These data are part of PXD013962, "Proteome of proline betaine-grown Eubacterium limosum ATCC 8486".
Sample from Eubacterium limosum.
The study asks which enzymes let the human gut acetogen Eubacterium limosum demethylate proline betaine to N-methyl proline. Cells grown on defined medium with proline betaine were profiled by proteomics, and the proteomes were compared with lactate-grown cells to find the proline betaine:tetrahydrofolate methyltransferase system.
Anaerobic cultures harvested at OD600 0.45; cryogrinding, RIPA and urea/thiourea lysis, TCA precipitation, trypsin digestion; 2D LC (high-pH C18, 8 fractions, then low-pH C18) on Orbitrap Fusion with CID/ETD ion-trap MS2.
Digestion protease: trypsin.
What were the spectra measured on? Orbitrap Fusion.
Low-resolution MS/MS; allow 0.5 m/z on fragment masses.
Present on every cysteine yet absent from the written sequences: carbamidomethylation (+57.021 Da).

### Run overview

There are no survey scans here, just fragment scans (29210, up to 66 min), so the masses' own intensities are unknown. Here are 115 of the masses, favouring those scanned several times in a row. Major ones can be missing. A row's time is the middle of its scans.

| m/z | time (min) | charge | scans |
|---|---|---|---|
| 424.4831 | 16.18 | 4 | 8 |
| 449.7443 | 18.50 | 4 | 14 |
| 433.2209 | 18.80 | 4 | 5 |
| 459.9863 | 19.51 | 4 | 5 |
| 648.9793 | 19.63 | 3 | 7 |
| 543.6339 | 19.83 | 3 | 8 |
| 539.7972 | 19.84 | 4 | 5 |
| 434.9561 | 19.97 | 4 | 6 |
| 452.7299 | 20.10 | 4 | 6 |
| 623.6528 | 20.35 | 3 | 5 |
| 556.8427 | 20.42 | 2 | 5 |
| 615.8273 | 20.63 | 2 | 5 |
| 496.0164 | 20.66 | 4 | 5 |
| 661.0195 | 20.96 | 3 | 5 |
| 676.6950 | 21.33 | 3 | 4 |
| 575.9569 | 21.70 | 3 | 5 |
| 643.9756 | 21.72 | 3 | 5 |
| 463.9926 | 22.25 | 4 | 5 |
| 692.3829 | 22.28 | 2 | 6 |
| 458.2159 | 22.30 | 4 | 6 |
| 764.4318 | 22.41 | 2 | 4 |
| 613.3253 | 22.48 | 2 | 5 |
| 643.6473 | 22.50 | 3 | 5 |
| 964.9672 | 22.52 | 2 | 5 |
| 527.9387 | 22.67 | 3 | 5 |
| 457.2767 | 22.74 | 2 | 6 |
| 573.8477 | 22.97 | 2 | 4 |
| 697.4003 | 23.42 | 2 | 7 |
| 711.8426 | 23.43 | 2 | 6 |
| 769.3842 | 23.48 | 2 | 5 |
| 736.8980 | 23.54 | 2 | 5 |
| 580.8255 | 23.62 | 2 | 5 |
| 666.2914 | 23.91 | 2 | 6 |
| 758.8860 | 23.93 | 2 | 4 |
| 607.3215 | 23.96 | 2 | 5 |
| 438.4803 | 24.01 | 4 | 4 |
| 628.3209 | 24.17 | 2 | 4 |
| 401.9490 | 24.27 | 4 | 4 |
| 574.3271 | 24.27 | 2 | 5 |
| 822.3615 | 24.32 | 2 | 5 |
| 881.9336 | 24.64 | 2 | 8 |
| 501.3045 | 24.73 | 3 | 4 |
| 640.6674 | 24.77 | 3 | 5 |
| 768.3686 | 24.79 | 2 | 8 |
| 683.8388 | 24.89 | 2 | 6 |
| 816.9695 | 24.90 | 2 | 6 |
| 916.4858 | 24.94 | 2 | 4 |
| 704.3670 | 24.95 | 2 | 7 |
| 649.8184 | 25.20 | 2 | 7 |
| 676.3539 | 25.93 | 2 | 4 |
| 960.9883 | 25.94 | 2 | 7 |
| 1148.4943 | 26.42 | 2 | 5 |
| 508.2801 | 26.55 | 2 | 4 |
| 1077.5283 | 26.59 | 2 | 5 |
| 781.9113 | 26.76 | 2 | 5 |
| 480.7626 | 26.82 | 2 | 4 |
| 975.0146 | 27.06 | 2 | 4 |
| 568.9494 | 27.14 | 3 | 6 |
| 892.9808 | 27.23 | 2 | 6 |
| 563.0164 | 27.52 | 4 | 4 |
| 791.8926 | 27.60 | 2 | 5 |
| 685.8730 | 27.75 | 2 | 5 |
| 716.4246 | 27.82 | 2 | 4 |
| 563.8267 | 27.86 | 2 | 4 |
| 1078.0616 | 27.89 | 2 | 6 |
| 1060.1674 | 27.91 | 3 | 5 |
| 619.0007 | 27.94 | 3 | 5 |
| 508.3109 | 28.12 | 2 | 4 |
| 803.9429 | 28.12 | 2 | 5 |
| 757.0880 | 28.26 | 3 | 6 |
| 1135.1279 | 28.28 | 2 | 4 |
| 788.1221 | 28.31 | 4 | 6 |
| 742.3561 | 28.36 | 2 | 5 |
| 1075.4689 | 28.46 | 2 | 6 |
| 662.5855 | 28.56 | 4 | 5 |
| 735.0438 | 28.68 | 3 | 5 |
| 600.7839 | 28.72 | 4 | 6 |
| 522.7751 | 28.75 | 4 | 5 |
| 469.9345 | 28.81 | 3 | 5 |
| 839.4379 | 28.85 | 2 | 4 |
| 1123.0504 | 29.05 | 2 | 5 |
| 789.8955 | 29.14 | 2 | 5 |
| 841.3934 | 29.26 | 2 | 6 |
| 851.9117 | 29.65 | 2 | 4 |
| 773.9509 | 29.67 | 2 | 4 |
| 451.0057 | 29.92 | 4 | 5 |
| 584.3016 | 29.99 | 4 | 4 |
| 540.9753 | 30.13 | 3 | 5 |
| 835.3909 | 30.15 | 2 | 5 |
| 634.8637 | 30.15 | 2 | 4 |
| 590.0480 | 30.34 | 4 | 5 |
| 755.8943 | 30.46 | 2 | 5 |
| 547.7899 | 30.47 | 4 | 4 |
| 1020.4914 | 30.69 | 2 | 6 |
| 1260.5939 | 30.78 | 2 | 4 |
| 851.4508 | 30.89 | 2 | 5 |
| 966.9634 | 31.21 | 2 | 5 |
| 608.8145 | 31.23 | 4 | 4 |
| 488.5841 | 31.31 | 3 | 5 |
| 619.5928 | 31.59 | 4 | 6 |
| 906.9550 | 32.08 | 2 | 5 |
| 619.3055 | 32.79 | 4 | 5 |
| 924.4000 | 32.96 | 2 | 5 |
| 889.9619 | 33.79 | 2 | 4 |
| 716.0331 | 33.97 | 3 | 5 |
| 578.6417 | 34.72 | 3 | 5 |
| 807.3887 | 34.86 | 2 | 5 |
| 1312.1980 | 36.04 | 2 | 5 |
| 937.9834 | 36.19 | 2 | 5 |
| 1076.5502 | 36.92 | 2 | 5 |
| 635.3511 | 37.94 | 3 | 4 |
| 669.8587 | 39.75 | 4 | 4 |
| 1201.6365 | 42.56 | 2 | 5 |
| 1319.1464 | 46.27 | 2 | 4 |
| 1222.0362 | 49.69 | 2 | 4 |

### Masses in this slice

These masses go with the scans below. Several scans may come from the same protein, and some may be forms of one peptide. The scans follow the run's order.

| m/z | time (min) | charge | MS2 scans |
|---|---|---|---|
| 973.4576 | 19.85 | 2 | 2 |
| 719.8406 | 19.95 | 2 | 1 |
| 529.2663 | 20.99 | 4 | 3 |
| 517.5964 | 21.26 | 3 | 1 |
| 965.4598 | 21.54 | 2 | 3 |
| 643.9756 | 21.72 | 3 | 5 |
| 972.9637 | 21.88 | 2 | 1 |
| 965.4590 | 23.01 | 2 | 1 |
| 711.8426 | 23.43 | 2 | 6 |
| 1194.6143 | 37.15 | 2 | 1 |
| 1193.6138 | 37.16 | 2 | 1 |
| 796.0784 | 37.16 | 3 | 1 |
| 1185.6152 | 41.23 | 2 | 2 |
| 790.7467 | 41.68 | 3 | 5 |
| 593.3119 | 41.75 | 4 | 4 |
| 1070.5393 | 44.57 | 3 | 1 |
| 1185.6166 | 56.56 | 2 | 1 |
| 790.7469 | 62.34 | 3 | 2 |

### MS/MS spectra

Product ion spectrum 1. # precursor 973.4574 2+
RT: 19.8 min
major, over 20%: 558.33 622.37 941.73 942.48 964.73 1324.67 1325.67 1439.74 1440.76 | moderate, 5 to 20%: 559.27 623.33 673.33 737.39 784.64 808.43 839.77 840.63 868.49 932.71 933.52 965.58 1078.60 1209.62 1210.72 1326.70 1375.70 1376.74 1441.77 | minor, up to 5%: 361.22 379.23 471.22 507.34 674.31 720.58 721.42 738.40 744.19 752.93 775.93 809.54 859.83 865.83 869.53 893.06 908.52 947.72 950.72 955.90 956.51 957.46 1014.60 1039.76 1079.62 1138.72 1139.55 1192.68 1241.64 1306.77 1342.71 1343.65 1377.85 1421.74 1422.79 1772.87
Possible peptides:
#1 YSQKPTYGNVAN[Deamidated]SM[Oxidation]NVR, probability 0.90
#2 YSQKPTYGNVANSM[Oxidation]N[Deamidated]VR, probability 0.05
Interpreted peaks (best match):
- b3-H2O, 361.22
- b3, 379.23
- b4, 507.34
- y5, 622.37
- y5 isotope, 623.33
- y13^2, 720.58
- y6, 737.39
- y6 isotope, 738.40
- y14^2, 784.64
- y7, 808.43
- y7 isotope, 809.54
- b7, 868.49
- b7 isotope, 869.53
- b8-NH3, 908.52
- precursor-H2O^2, 964.73
- y10, 1078.60
- y10 isotope, 1079.62
- b10, 1138.72
- b10 isotope, 1139.55
- b11, 1209.62
- b11 isotope, 1210.72
- y11, 1241.64
- b12, 1324.67
- b12 isotope, 1325.67
- y12, 1342.71
- y12 isotope, 1343.65
- y13-H2O, 1421.74
- y13-NH3, 1422.79
- y13, 1439.74
- y13 isotope, 1440.76

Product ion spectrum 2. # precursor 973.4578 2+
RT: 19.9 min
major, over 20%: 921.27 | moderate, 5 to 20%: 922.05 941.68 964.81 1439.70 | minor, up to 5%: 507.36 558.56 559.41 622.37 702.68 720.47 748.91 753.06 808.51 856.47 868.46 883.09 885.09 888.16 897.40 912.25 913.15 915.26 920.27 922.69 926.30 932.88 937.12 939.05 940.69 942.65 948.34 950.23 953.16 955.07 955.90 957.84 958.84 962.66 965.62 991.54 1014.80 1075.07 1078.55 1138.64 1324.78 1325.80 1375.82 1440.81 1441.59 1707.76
Possible peptides:
#1 YSQKPTYGNVAN[Deamidated]SM[Oxidation]NVR, probability 0.40
#2 other, probability 0.60
Interpreted peaks:
- y5, 622.37
- b7, 868.46
- b10, 1138.64
- y12-NH3, 1325.80
- y13, 1439.70
- y13 isotope, 1440.81

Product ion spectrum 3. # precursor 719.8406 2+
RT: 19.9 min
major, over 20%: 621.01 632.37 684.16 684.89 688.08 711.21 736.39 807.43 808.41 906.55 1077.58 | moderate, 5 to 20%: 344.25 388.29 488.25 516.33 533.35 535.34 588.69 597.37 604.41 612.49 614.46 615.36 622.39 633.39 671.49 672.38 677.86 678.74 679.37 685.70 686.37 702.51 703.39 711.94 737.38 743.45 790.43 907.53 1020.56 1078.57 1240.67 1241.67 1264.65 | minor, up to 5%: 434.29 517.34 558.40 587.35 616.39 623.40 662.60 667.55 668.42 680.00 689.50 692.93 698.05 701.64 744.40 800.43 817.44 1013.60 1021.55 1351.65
Possible peptides:
#1 PTYGNVANSM[Oxidation]NVR, probability 0.99
Interpreted peaks:
- b3-H2O, 344.25
- y3, 388.29
- b5-NH3, 516.33
- b5, 533.35
- y4, 535.34
- b6-H2O, 614.46
- b6-NH3, 615.36
- b6-NH3 isotope, 616.39
- y11^2, 621.01
- y5, 622.39
- y5 isotope, 623.40
- b6, 632.37
- b6 isotope, 633.39
- y12^2, 671.49
- b7-NH3, 686.37
- precursor-H2O^2, 711.21
- y6, 736.39
- y6 isotope, 737.38
- y7-NH3, 790.43
- b8-NH3, 800.43
- y7, 807.43
- y7 isotope, 808.41
- b8, 817.44
- y8, 906.55
- y8 isotope, 907.53
- y9, 1020.56
- y9 isotope, 1021.55
- y10, 1077.58
- y10 isotope, 1078.57
- y11, 1240.67
- y11 isotope, 1241.67
- b12, 1264.65

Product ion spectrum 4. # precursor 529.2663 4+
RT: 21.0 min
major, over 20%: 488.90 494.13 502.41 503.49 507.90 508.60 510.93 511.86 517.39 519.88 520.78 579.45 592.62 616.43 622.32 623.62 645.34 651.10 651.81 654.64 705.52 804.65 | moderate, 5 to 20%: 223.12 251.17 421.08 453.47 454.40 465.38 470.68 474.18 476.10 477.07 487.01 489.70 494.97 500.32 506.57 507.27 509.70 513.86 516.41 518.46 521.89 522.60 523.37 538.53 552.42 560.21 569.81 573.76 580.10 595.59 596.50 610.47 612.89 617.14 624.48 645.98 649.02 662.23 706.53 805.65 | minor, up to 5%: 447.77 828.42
Possible peptides:
#1 YSQKPTYGNVANSMNVRGK, probability 0.99
Interpreted peaks:
- a2, 223.12
- b2, 251.17
- y8^2, 453.47
- y9^2, 488.90
- b4, 507.27
- y10^2, 538.53
- b10^2, 569.81
- y11^2, 595.59
- y17^3, 622.32
- y18^3, 651.10
- b12^2, 662.23
- y13^2 or b6, 705.52
- y15^2, 804.65
- b15^2, 828.42

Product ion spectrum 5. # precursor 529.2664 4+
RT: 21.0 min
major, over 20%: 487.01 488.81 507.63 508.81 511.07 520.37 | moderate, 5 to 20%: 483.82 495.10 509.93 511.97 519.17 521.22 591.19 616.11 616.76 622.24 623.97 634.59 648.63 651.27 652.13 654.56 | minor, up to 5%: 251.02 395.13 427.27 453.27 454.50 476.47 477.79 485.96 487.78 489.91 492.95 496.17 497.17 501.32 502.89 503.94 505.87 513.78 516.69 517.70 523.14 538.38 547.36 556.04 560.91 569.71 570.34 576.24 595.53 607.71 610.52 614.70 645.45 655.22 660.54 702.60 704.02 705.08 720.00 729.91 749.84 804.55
Same precursor as scan 4 and at about the same time. Recurring here: that scan's b2, b4 and y9^2.
Possible peptides:
#1 YSQKPTYGNVANSMNVRGK, probability 0.99
Interpreted peaks:
- b2, 251.02
- y9^2, 488.81
- b4, 507.63
- b4 isotope, 508.81
- b9^2, 520.37
- y12^2, 623.97

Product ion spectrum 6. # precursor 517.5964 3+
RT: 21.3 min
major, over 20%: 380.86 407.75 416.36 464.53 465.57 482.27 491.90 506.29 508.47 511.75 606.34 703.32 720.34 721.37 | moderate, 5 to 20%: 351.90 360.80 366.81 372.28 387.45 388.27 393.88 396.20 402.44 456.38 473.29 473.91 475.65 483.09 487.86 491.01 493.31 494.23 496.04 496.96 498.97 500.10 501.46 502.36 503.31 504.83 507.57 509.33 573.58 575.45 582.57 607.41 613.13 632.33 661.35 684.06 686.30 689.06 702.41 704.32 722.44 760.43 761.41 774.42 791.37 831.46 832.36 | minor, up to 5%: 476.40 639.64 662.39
Possible peptides:
#1 KPTYGNVANSMNVR, probability 0.99
Interpreted peaks:
- y6^2, 360.80
- b7^2, 380.86
- y3, 388.27
- y7^2, 396.20
- b8^2, 416.36
- b9^2 or b4-NH3, 473.29
- precursor-H2O^3, 511.75
- y5, 606.34
- y5 isotope, 607.41
- y11^2, 613.13
- b6, 661.35
- b6 isotope, 662.39
- b13^2, 689.06
- y6, 720.34
- y6 isotope, 721.37
- b7, 760.43
- b7 isotope, 761.41
- y7-NH3, 774.42
- y7, 791.37
- b8, 831.46
- b8 isotope, 832.36

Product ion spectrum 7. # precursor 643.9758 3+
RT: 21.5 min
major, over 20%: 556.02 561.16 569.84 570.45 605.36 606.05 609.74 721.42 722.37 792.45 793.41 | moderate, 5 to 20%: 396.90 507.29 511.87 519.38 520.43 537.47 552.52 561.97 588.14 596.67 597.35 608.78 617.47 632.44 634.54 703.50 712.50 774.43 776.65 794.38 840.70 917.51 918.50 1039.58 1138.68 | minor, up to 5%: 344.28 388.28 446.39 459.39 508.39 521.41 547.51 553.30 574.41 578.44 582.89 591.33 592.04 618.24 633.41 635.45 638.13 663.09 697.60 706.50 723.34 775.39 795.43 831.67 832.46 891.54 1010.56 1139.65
Relative to scan 1, the neutral mass is about 15.99 Da lighter. Shared peaks include scan 1's b4 and b10. Moved by the same mass, divided by the ion's charge: scan 1's y6 to 721.42, y7 to 792.45, y13^2 to 712.50, y14^2 to 776.65.
Possible peptides:
#1 YSQKPTYGNVAN[Deamidated]SMNVR, probability 0.99
Interpreted peaks:
- y3, 388.28
- y7^2, 396.90
- y8^2, 446.39
- b4, 507.29
- y4, 519.38
- b9^2, 520.43
- b10^2, 569.84
- b11^2, 605.36
- b13^2, 706.50
- y13^2, 712.50
- y6, 721.42
- y6 isotope, 722.37
- y7-H2O, 774.43
- y14^2, 776.65
- y7, 792.45
- y7 isotope, 793.41
- y8, 891.54
- b9, 1039.58
- b10, 1138.68
- b10 isotope, 1139.65

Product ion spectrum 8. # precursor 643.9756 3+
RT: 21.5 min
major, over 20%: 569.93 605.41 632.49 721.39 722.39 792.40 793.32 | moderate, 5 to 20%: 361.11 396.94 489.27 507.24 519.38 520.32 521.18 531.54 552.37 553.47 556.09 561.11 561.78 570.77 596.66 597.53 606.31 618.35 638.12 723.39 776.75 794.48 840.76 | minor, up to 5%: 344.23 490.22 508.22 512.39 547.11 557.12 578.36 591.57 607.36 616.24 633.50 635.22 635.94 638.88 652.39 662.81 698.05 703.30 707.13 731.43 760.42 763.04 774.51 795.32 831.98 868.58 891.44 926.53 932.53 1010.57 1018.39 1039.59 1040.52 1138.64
Same precursor as scan 7 and at about the same time. The peaks in common include that scan's b10, b10^2, b11^2, y4, y6, y7, y7^2 and y8.
Possible peptides:
#1 YSQKPTYGNVAN[Deamidated]SMNVR, probability 0.95
Interpreted peaks:
- y7^2, 396.94
- b4-H2O, 489.27
- b4, 507.24
- b4 isotope, 508.22
- y4, 519.38
- b9^2, 520.32
- b10^2, 569.93
- b11-H2O^2 or b11-NH3^2, 596.66
- b11^2, 605.41
- y5, 606.31
- y5 isotope, 607.36
- precursor-H2O^3, 638.12
- b12^2, 662.81
- y6, 721.39
- y6 isotope, 722.39
- y7, 792.40
- y7 isotope, 793.32
- y15^2, 840.76
- b7, 868.58
- y8, 891.44
- b9, 1039.59
- b10, 1138.64

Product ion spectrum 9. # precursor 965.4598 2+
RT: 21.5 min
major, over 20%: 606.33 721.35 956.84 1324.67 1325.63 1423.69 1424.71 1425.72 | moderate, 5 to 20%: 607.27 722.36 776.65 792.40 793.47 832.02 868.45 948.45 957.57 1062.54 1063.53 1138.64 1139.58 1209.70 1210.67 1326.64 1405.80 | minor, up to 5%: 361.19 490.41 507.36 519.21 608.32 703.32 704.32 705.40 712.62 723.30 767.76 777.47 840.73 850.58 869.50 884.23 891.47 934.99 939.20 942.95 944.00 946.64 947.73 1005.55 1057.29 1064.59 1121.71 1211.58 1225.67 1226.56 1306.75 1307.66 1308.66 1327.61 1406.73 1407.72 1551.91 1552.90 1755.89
The same neutral mass as scan 8, at another charge and at about the same time. Shared peaks include scan 8's b4, b7, b10, y4, y5, y6, y7 and y8.
Possible peptides:
#1 YSQKPTYGNVAN[Deamidated]SMNVR, probability 0.99
Interpreted peaks:
- b3-H2O, 361.19
- b4-NH3, 490.41
- b4, 507.36
- y4, 519.21
- y5, 606.33
- y5 isotope, 607.27
- y6-NH3, 704.32
- b6, 705.40
- y6, 721.35
- y6 isotope, 722.36
- y14^2, 776.65
- y7, 792.40
- y7 isotope, 793.47
- b7-H2O, 850.58
- b7, 868.45
- b7 isotope, 869.50
- y8, 891.47
- y9, 1005.55
- y10, 1062.54
- y10 isotope, 1063.53
- b10, 1138.64
- b10 isotope, 1139.58
- b11, 1209.70
- b11 isotope, 1210.67
- y11, 1225.67
- y11 isotope, 1226.56
- b12-H2O, 1306.75
- b12-NH3, 1307.66
- b12, 1324.67
- b12 isotope, 1325.63
- y12, 1326.64
- y12 isotope, 1327.61
- y13-H2O, 1405.80
- y13, 1423.69
- y13 isotope, 1424.71
- y14, 1551.91
- y14 isotope, 1552.90
- b16, 1755.89

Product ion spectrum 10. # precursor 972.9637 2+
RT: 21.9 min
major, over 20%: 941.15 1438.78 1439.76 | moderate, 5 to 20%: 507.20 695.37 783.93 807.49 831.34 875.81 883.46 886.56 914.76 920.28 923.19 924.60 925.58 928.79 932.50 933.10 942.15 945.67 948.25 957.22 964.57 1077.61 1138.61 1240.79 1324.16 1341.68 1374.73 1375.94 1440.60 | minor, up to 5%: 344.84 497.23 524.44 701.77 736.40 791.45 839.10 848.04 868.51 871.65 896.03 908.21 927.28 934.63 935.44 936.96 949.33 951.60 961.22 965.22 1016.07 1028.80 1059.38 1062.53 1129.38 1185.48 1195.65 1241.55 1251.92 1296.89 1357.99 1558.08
Against scan 1, this peptide measures about 0.99 Da lighter. Shared peaks include scan 1's b4, b7 and b10.
Possible peptides:
#1 YSQKPTYGNVANSM[Oxidation]NVR, probability 0.99
Interpreted peaks:
- b4, 507.20
- y6, 736.40
- y14^2, 783.93
- y7, 807.49
- y15^2, 848.04
- b7, 868.51
- b8, 925.58
- y10, 1077.61
- b10, 1138.61
- y11, 1240.79
- y12, 1341.68
- y13, 1438.78
- y13 isotope, 1439.76

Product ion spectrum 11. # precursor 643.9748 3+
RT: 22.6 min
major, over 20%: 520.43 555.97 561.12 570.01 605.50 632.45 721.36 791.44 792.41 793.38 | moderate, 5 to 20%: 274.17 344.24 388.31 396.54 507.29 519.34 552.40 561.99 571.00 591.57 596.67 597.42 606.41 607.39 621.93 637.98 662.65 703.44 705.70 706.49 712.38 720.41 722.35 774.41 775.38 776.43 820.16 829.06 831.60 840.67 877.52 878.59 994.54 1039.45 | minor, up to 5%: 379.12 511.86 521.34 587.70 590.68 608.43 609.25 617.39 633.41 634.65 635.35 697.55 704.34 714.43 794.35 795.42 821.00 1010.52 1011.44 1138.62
Same precursor as scan 8. Recurring here: that scan's b10, b10^2, b11^2, b12^2, y4, y6, y7 and y15^2.
Possible peptides:
#1 YSQKPTYGNVAN[Deamidated]SMNVR, probability 0.95
Interpreted peaks:
- y2, 274.17
- b3, 379.12
- y3, 388.31
- b4, 507.29
- y4, 519.34
- b9^2, 520.43
- b10^2, 570.01
- b11-H2O^2 or b11-NH3^2, 596.67
- b11^2, 605.50
- precursor-H2O^3, 637.98
- b12^2, 662.65
- y13^2, 712.38
- y6, 721.36
- y6 isotope, 722.35
- y7-H2O, 774.41
- y7, 792.41
- y7 isotope, 793.38
- b15^2, 829.06
- y15^2, 840.67
- b16^2, 878.59
- b9, 1039.45
- b10, 1138.62

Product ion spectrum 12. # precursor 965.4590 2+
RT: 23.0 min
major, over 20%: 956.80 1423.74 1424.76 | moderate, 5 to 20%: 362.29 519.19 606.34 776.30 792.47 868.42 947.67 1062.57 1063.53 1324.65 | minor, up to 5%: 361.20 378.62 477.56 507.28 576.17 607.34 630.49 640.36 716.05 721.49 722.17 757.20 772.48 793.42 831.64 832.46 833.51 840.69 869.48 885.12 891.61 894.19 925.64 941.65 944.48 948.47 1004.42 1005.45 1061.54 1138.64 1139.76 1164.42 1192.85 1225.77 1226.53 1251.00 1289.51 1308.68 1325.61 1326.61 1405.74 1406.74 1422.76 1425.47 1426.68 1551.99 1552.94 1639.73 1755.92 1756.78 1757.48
The same neutral mass as scan 11, in a different charge state and at about the same time. Recurring here: that scan's b4, b10, y4, y6 and y7.
Possible peptides:
#1 YSQKPTYGNVAN[Deamidated]SMNVR, probability 0.98
Interpreted peaks:
- b3-H2O, 361.20
- b3-NH3, 362.29
- b4, 507.28
- y4, 519.19
- y5, 606.34
- y5 isotope, 607.34
- y6, 721.49
- y14^2, 776.30
- y7, 792.47
- y7 isotope, 793.42
- b7, 868.42
- b7 isotope, 869.48
- y8, 891.61
- b8, 925.64
- precursor-H2O^2, 956.80
- y9, 1005.45
- y10, 1062.57
- y10 isotope, 1063.53
- b10, 1138.64
- b10 isotope, 1139.76
- y11, 1225.77
- y12-H2O, 1308.68
- b12, 1324.65
- b12 isotope, 1325.61
- y12, 1326.61
- y13-H2O, 1405.74
- y13, 1423.74
- y13 isotope, 1424.76
- y14, 1551.99
- y14 isotope, 1552.94
- b15-NH3, 1639.73
- b16, 1755.92

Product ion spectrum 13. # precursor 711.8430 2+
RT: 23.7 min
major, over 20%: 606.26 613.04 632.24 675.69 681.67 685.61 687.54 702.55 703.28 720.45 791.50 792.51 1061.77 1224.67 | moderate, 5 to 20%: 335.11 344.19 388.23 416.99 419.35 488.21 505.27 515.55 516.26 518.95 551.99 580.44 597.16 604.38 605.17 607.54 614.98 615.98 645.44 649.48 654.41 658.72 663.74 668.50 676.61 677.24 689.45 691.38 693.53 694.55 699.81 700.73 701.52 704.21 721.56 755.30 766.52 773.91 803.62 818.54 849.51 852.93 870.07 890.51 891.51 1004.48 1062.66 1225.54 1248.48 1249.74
Relative to scan 3, this peptide measures about 16.00 Da lighter. Shared peaks include scan 3's b6 and y3. Shifted by that mass: that scan's b12 to 1248.48, y5 to 606.26, y6 to 720.45, y7 to 791.50, y8 to 890.51.
Possible peptides:
#1 PTYGNVANSMNVR, probability 0.99
Interpreted peaks:
- b3-H2O, 344.19
- y3, 388.23
- b4, 419.35
- a5, 505.27
- b5-NH3, 516.26
- y5, 606.26
- y11^2, 613.04
- b6, 632.24
- precursor-H2O^2, 702.55
- y6, 720.45
- y6 isotope, 721.56
- y7, 791.50
- y7 isotope, 792.51
- y8, 890.51
- y8 isotope, 891.51
- y9, 1004.48
- y10, 1061.77
- y10 isotope, 1062.66
- y11, 1224.67
- y11 isotope, 1225.54
- b12, 1248.48

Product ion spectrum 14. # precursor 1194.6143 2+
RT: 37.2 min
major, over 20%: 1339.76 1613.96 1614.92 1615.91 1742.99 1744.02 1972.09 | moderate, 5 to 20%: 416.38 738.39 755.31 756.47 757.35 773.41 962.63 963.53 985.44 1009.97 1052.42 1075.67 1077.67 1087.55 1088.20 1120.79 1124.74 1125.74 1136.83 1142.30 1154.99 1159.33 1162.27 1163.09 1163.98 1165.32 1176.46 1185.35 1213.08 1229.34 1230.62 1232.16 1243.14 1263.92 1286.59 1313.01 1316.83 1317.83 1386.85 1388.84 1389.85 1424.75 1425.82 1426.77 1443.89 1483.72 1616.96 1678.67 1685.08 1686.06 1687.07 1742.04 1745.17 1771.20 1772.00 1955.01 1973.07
Possible peptides:
#1 NVACSIGAPEAQ[Deamidated]LIQM[Oxidation]ASLALGR via the M+1 peak, probability 0.80
#2 NVACSIGAPEAQLIQM[Oxidation]ASLALGR via the M+2 peak, probability 0.10
#3 other, probability 0.10
Interpreted peaks (best match):
- y4, 416.38
- b8-H2O, 755.31
- b8-NH3, 756.47
- b8, 773.41
- y9, 962.63
- y20^2, 1052.42
- y10, 1075.67
- precursor-H2O^2, 1185.35
- y13, 1388.84
- y13 isotope, 1389.85
- b14, 1425.82
- b14 isotope, 1426.77
- y15, 1614.92
- y15 isotope, 1615.91
- y16, 1686.06
- y16 isotope, 1687.07
- y17, 1742.99
- y17 isotope, 1744.02
- b19-NH3, 1955.01
- b19, 1972.09
- b19 isotope, 1973.07

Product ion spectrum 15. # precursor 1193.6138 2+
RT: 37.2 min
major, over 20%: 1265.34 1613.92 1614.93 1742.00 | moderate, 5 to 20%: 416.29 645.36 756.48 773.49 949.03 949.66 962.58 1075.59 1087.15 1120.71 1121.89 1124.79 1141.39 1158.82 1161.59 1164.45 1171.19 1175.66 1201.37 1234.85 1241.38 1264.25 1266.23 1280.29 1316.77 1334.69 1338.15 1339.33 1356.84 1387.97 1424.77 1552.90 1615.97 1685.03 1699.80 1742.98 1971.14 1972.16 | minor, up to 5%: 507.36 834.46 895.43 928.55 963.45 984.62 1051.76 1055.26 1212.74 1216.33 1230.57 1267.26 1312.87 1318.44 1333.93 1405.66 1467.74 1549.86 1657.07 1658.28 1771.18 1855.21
Possible peptides:
#1 NVACSIGAPEAQLIQM[Oxidation]ASLALGR, probability 0.99
Interpreted peaks:
- y4, 416.29
- b6, 645.36
- b8-NH3, 756.48
- b8, 773.49
- y8, 834.46
- y9, 962.58
- y9 isotope, 963.45
- y20^2, 1051.76
- y10, 1075.59
- y21^2, 1087.15
- y12, 1316.77
- y13, 1387.97
- b14, 1424.77
- b15, 1552.90
- y15, 1613.92
- y15 isotope, 1614.93
- y16, 1685.03
- b16, 1699.80
- y17, 1742.00
- y17 isotope, 1742.98
- y18, 1855.21
- b19, 1971.14
- b19 isotope, 1972.16

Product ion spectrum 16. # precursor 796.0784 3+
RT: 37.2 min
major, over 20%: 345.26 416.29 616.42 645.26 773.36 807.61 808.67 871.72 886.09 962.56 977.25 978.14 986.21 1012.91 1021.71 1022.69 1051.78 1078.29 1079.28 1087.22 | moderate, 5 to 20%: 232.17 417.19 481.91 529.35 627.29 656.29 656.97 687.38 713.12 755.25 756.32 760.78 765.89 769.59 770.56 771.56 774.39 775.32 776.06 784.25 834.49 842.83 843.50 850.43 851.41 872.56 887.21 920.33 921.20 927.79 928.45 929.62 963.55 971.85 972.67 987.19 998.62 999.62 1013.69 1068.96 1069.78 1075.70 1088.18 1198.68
Same neutral mass as scan 15, in a different charge state and at about the same time. Recurring here: scan 15's b6, b8, y4, y8, y9, y10, y20^2 and y21^2.
Possible peptides:
#1 NVACSIGAPEAQLIQM[Oxidation]ASLALGR, probability 0.99
Interpreted peaks:
- y2, 232.17
- y3, 345.26
- y4, 416.29
- y4 isotope, 417.19
- y9^2, 481.91
- y5, 529.35
- y6, 616.42
- b6-H2O, 627.29
- b6, 645.26
- b13^2, 656.29
- y7, 687.38
- b14^2, 713.12
- b8-NH3, 756.32
- b8, 773.36
- b8 isotope, 774.39
- y15^2, 807.61
- y8, 834.49
- b16^2, 850.43
- y17^2, 871.72
- b17^2, 886.09
- b18^2, 929.62
- y9, 962.56
- y9 isotope, 963.55
- y19^2, 971.85
- b19-H2O^2, 977.25
- b19^2, 986.21
- b10, 999.62
- b20^2, 1021.71
- y20^2, 1051.78
- y10, 1075.70
- b21^2, 1078.29
- y21^2, 1087.22
- b12, 1198.68

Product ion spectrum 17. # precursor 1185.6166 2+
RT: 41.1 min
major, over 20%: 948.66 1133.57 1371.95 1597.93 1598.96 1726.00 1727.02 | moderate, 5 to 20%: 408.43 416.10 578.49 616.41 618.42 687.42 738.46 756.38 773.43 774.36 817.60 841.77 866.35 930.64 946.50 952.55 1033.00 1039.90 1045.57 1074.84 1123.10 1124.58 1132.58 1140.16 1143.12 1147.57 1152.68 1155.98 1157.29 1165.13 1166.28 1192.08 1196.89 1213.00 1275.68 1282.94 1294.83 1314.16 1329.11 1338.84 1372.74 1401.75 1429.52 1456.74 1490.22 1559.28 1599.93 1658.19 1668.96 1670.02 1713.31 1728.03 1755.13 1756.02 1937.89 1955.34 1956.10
Compared with scan 15, this peptide measures about 15.99 Da lighter. Shared peaks include scan 15's b8. Moved by the same mass: scan 15's y9 to 946.50, y13 to 1371.95, y15 to 1597.93, y16 to 1668.96, y17 to 1726.00.
Possible peptides:
#1 NVACSIGAPEAQLIQMASLALGR, probability 0.90
Interpreted peaks:
- y6, 616.41
- y7, 687.42
- b8-NH3, 756.38
- b8, 773.43
- b8 isotope, 774.36
- y9, 946.50
- y13, 1371.95
- y15, 1597.93
- y15 isotope, 1598.96
- y16, 1668.96
- y16 isotope, 1670.02
- y17, 1726.00
- y17 isotope, 1727.02

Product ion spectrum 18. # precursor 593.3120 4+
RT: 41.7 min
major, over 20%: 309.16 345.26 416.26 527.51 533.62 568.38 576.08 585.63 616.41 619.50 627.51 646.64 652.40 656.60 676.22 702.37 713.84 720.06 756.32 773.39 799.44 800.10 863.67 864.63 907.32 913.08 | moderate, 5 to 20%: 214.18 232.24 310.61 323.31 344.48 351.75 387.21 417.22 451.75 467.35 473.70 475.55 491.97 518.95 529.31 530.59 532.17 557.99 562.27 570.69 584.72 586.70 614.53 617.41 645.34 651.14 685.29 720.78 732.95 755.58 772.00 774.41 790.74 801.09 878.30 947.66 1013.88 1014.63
Relative to scan 15, this peptide measures about 15.99 Da lighter. Shared peaks include scan 15's b6, b8 and y4.
Possible peptides:
#1 NVACSIGAPEAQLIQMASLALGR, probability 0.99
Interpreted peaks:
- b2 or y2-H2O, 214.18
- y2, 232.24
- y7^2, 344.48
- y3, 345.26
- y4, 416.26
- y4 isotope, 417.22
- y5, 529.31
- b5, 532.17
- y6, 616.41
- b6, 645.34
- y12^2, 651.14
- b13^2, 656.60
- b7-NH3, 685.29
- b7, 702.37
- b8-NH3, 756.32
- b8, 773.39
- b8 isotope, 774.41
- y15^2, 799.44
- y17^2, 863.67
- b17^2, 878.30
- b20^2, 1013.88

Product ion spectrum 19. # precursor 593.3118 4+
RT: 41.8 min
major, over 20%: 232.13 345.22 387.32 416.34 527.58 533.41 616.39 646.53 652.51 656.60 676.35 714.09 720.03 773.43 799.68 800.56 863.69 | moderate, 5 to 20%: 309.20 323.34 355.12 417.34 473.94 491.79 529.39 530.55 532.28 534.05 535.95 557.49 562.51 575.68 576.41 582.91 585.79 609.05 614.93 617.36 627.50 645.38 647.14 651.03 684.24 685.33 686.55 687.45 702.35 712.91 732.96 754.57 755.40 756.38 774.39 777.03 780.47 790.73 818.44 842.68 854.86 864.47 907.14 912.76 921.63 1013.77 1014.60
Same neutral mass as scan 17, in a different charge state. The peaks in common include that scan's b8, y6 and y7.
Possible peptides:
#1 NVACSIGAPEAQLIQMASLALGR, probability 0.99
Interpreted peaks:
- y2, 232.13
- y3, 345.22
- y4, 416.34
- y4 isotope, 417.34
- y9^2, 473.94
- y5, 529.39
- y10^2, 530.55
- b5, 532.28
- b11^2, 535.95
- y6, 616.39
- y6 isotope, 617.36
- b6, 645.38
- y12^2, 651.03
- b13^2, 656.60
- b7-H2O, 684.24
- b7-NH3, 685.33
- y13^2, 686.55
- y7, 687.45
- b7, 702.35
- b14^2, 712.91
- b8-NH3, 756.38
- b8, 773.43
- b8 isotope, 774.39
- b15^2, 777.03
- y15^2, 799.68
- y8, 818.44
- b16^2, 842.68
- y17^2, 863.69
- b18^2, 921.63
- b20^2, 1013.77

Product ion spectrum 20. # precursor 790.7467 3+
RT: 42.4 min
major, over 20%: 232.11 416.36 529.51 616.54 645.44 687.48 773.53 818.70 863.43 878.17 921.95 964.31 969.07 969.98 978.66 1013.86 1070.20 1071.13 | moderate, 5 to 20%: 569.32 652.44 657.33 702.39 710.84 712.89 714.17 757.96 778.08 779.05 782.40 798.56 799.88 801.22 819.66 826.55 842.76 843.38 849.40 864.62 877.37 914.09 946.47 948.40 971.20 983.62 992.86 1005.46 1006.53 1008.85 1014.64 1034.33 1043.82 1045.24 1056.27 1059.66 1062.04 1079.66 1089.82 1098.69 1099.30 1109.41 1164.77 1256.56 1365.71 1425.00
Same neutral mass as scan 19, at another charge. Recurring here: scan 19's b20^2, y2, y4, y5, y6, y7, y8 and y15^2.
Possible peptides:
#1 NVACSIGAPEAQLIQMASLALGR, probability 0.99
Interpreted peaks:
- y2, 232.11
- y4, 416.36
- y5, 529.51
- y6, 616.54
- b6, 645.44
- y7, 687.48
- b7, 702.39
- b14^2, 712.89
- b8, 773.53
- y15^2, 799.88
- y8, 818.70
- b16^2, 842.76
- b17^2, 878.17
- b19-H2O^2, 969.07
- b20^2, 1013.86
- y20^2, 1043.82
- y10, 1059.66
- b21^2, 1070.20
- b22-H2O^2, 1089.82
- b22^2, 1098.69

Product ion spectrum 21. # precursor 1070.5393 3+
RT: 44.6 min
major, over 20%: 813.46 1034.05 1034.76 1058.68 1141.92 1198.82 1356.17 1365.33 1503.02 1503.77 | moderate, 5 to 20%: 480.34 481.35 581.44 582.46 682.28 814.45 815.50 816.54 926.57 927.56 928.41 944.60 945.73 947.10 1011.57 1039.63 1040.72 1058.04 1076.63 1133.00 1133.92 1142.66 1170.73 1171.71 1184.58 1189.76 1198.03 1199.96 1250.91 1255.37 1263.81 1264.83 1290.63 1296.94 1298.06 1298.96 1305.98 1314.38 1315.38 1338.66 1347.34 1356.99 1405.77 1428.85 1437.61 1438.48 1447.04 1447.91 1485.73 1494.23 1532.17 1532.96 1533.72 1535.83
Possible peptides:
#1 TGIAGTDSLKPDYQAGVESFMILMTTYLGK via the M+2 peak, probability 0.90
Interpreted peaks:
- y4, 480.34
- y5, 581.44
- y5 isotope, 582.46
- y6, 682.28
- y7, 813.46
- y7 isotope, 814.45
- b9, 816.54
- y8, 926.57
- b10, 944.60
- y9, 1039.63
- y9 isotope, 1040.72
- b22^2, 1141.92
- y10, 1170.73
- y10 isotope, 1171.71
- b23^2, 1198.03
- b24^2, 1263.81
- y23^2, 1296.94
- b25^2, 1314.38
- b28-NH3^2 or b28-H2O^2, 1494.23
- b28^2, 1503.02
- y13, 1533.72

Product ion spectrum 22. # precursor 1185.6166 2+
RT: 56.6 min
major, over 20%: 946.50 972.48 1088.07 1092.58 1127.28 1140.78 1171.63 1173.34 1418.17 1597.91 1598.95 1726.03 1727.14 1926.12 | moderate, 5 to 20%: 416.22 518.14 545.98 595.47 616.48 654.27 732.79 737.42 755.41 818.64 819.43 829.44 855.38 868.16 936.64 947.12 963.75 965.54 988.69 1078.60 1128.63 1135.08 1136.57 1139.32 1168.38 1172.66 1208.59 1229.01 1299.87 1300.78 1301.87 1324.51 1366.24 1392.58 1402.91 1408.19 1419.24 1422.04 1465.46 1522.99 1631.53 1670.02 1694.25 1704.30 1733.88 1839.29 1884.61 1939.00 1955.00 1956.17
Same precursor as scan 17, but 15 min later. The peaks in common include that scan's y6, y9, y15 and y17.
Possible peptides:
#1 NVACSIGAPEAQLIQMASLALGR, probability 0.99
Interpreted peaks:
- y4, 416.22
- y6, 616.48
- b8-H2O, 755.41
- y8, 818.64
- y9, 946.50
- y19^2, 963.75
- y22^2, 1128.63
- y12, 1300.78
- y15, 1597.91
- y15 isotope, 1598.95
- y17, 1726.03
- y17 isotope, 1727.14
- y19, 1926.12
- b19, 1955.00
- b19 isotope, 1956.17

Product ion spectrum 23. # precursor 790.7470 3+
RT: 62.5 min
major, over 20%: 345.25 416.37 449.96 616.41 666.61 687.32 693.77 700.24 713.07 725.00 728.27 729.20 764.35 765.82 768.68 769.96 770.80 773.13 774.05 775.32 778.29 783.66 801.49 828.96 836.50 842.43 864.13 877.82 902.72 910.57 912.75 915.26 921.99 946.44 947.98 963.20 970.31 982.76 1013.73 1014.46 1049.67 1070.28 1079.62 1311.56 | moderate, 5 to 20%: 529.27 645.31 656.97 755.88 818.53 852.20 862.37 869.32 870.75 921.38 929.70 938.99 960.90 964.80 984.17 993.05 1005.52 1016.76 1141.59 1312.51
Same neutral mass as scan 18, at another charge, but 21 min later. Shared peaks include that scan's b6, b17^2, b20^2, y3, y4, y5 and y6.
Possible peptides:
#1 NVACSIGAPEAQLIQMASLALGR, probability 0.99
Interpreted peaks:
- y3, 345.25
- y4, 416.37
- y5, 529.27
- y6, 616.41
- b6, 645.31
- y7, 687.32
- b14^2, 713.07
- y8-NH3, 801.49
- y8, 818.53
- b16^2 or a9, 842.43
- b17^2, 877.82
- b18^2, 921.38
- y9, 946.44
- b20^2, 1013.73
- b21^2 or b11, 1070.28
- b13, 1311.56
- b13 isotope, 1312.51

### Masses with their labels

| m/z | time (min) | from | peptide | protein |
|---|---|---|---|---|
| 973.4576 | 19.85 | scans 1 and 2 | YSQKPTYGNVAN[Deamidated]SM[Oxidation]NVR (site uncertain) | mtpB |
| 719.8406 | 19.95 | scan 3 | PTYGNVANSM[Oxidation]NVR | mtpB |
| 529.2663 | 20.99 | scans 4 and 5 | YSQKPTYGNVANSMNVRGK | mtpB |
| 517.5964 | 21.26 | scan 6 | KPTYGNVANSMNVR | mtpB |
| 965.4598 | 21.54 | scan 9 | YSQKPTYGNVAN[Deamidated]SMNVR | mtpB |
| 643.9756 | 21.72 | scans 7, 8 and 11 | YSQKPTYGNVAN[Deamidated]SMNVR | mtpB |
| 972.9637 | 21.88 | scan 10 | YSQKPTYGNVANSM[Oxidation]NVR | mtpB |
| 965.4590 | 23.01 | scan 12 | YSQKPTYGNVAN[Deamidated]SMNVR | mtpB |
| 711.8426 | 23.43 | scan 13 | PTYGNVANSMNVR | mtpB |
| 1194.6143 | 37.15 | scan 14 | NVACSIGAPEAQ[Deamidated]LIQM[Oxidation]ASLALGR via the M+1 peak (uncertain) | mtpB |
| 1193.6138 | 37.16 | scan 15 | NVACSIGAPEAQLIQM[Oxidation]ASLALGR | mtpB |
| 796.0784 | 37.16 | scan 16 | NVACSIGAPEAQLIQM[Oxidation]ASLALGR | mtpB |
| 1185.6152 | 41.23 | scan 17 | NVACSIGAPEAQLIQMASLALGR | mtpB |
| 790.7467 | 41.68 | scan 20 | NVACSIGAPEAQLIQMASLALGR | mtpB |
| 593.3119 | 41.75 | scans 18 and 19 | NVACSIGAPEAQLIQMASLALGR | mtpB |
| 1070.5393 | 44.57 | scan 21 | TGIAGTDSLKPDYQAGVESFMILMTTYLGK via the M+2 peak | mtpB |
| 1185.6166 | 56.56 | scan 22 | NVACSIGAPEAQLIQMASLALGR | mtpB |
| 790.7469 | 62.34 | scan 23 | NVACSIGAPEAQLIQMASLALGR | mtpB |

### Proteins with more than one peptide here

- Scans 1, 3, 4, 5, 6, 7, 8, 9, 10, 11, 12, 13, 14, 15, 16, 17, 18, 19, 20, 21, 22 and 23: 6 peptides of Proline betaine:corrinoid methyltransferase (mtpB, P0DX09). These scans cover residues 161-179, 290-312 and 320-349 of its 485 residues. Scan 2 may belong here too.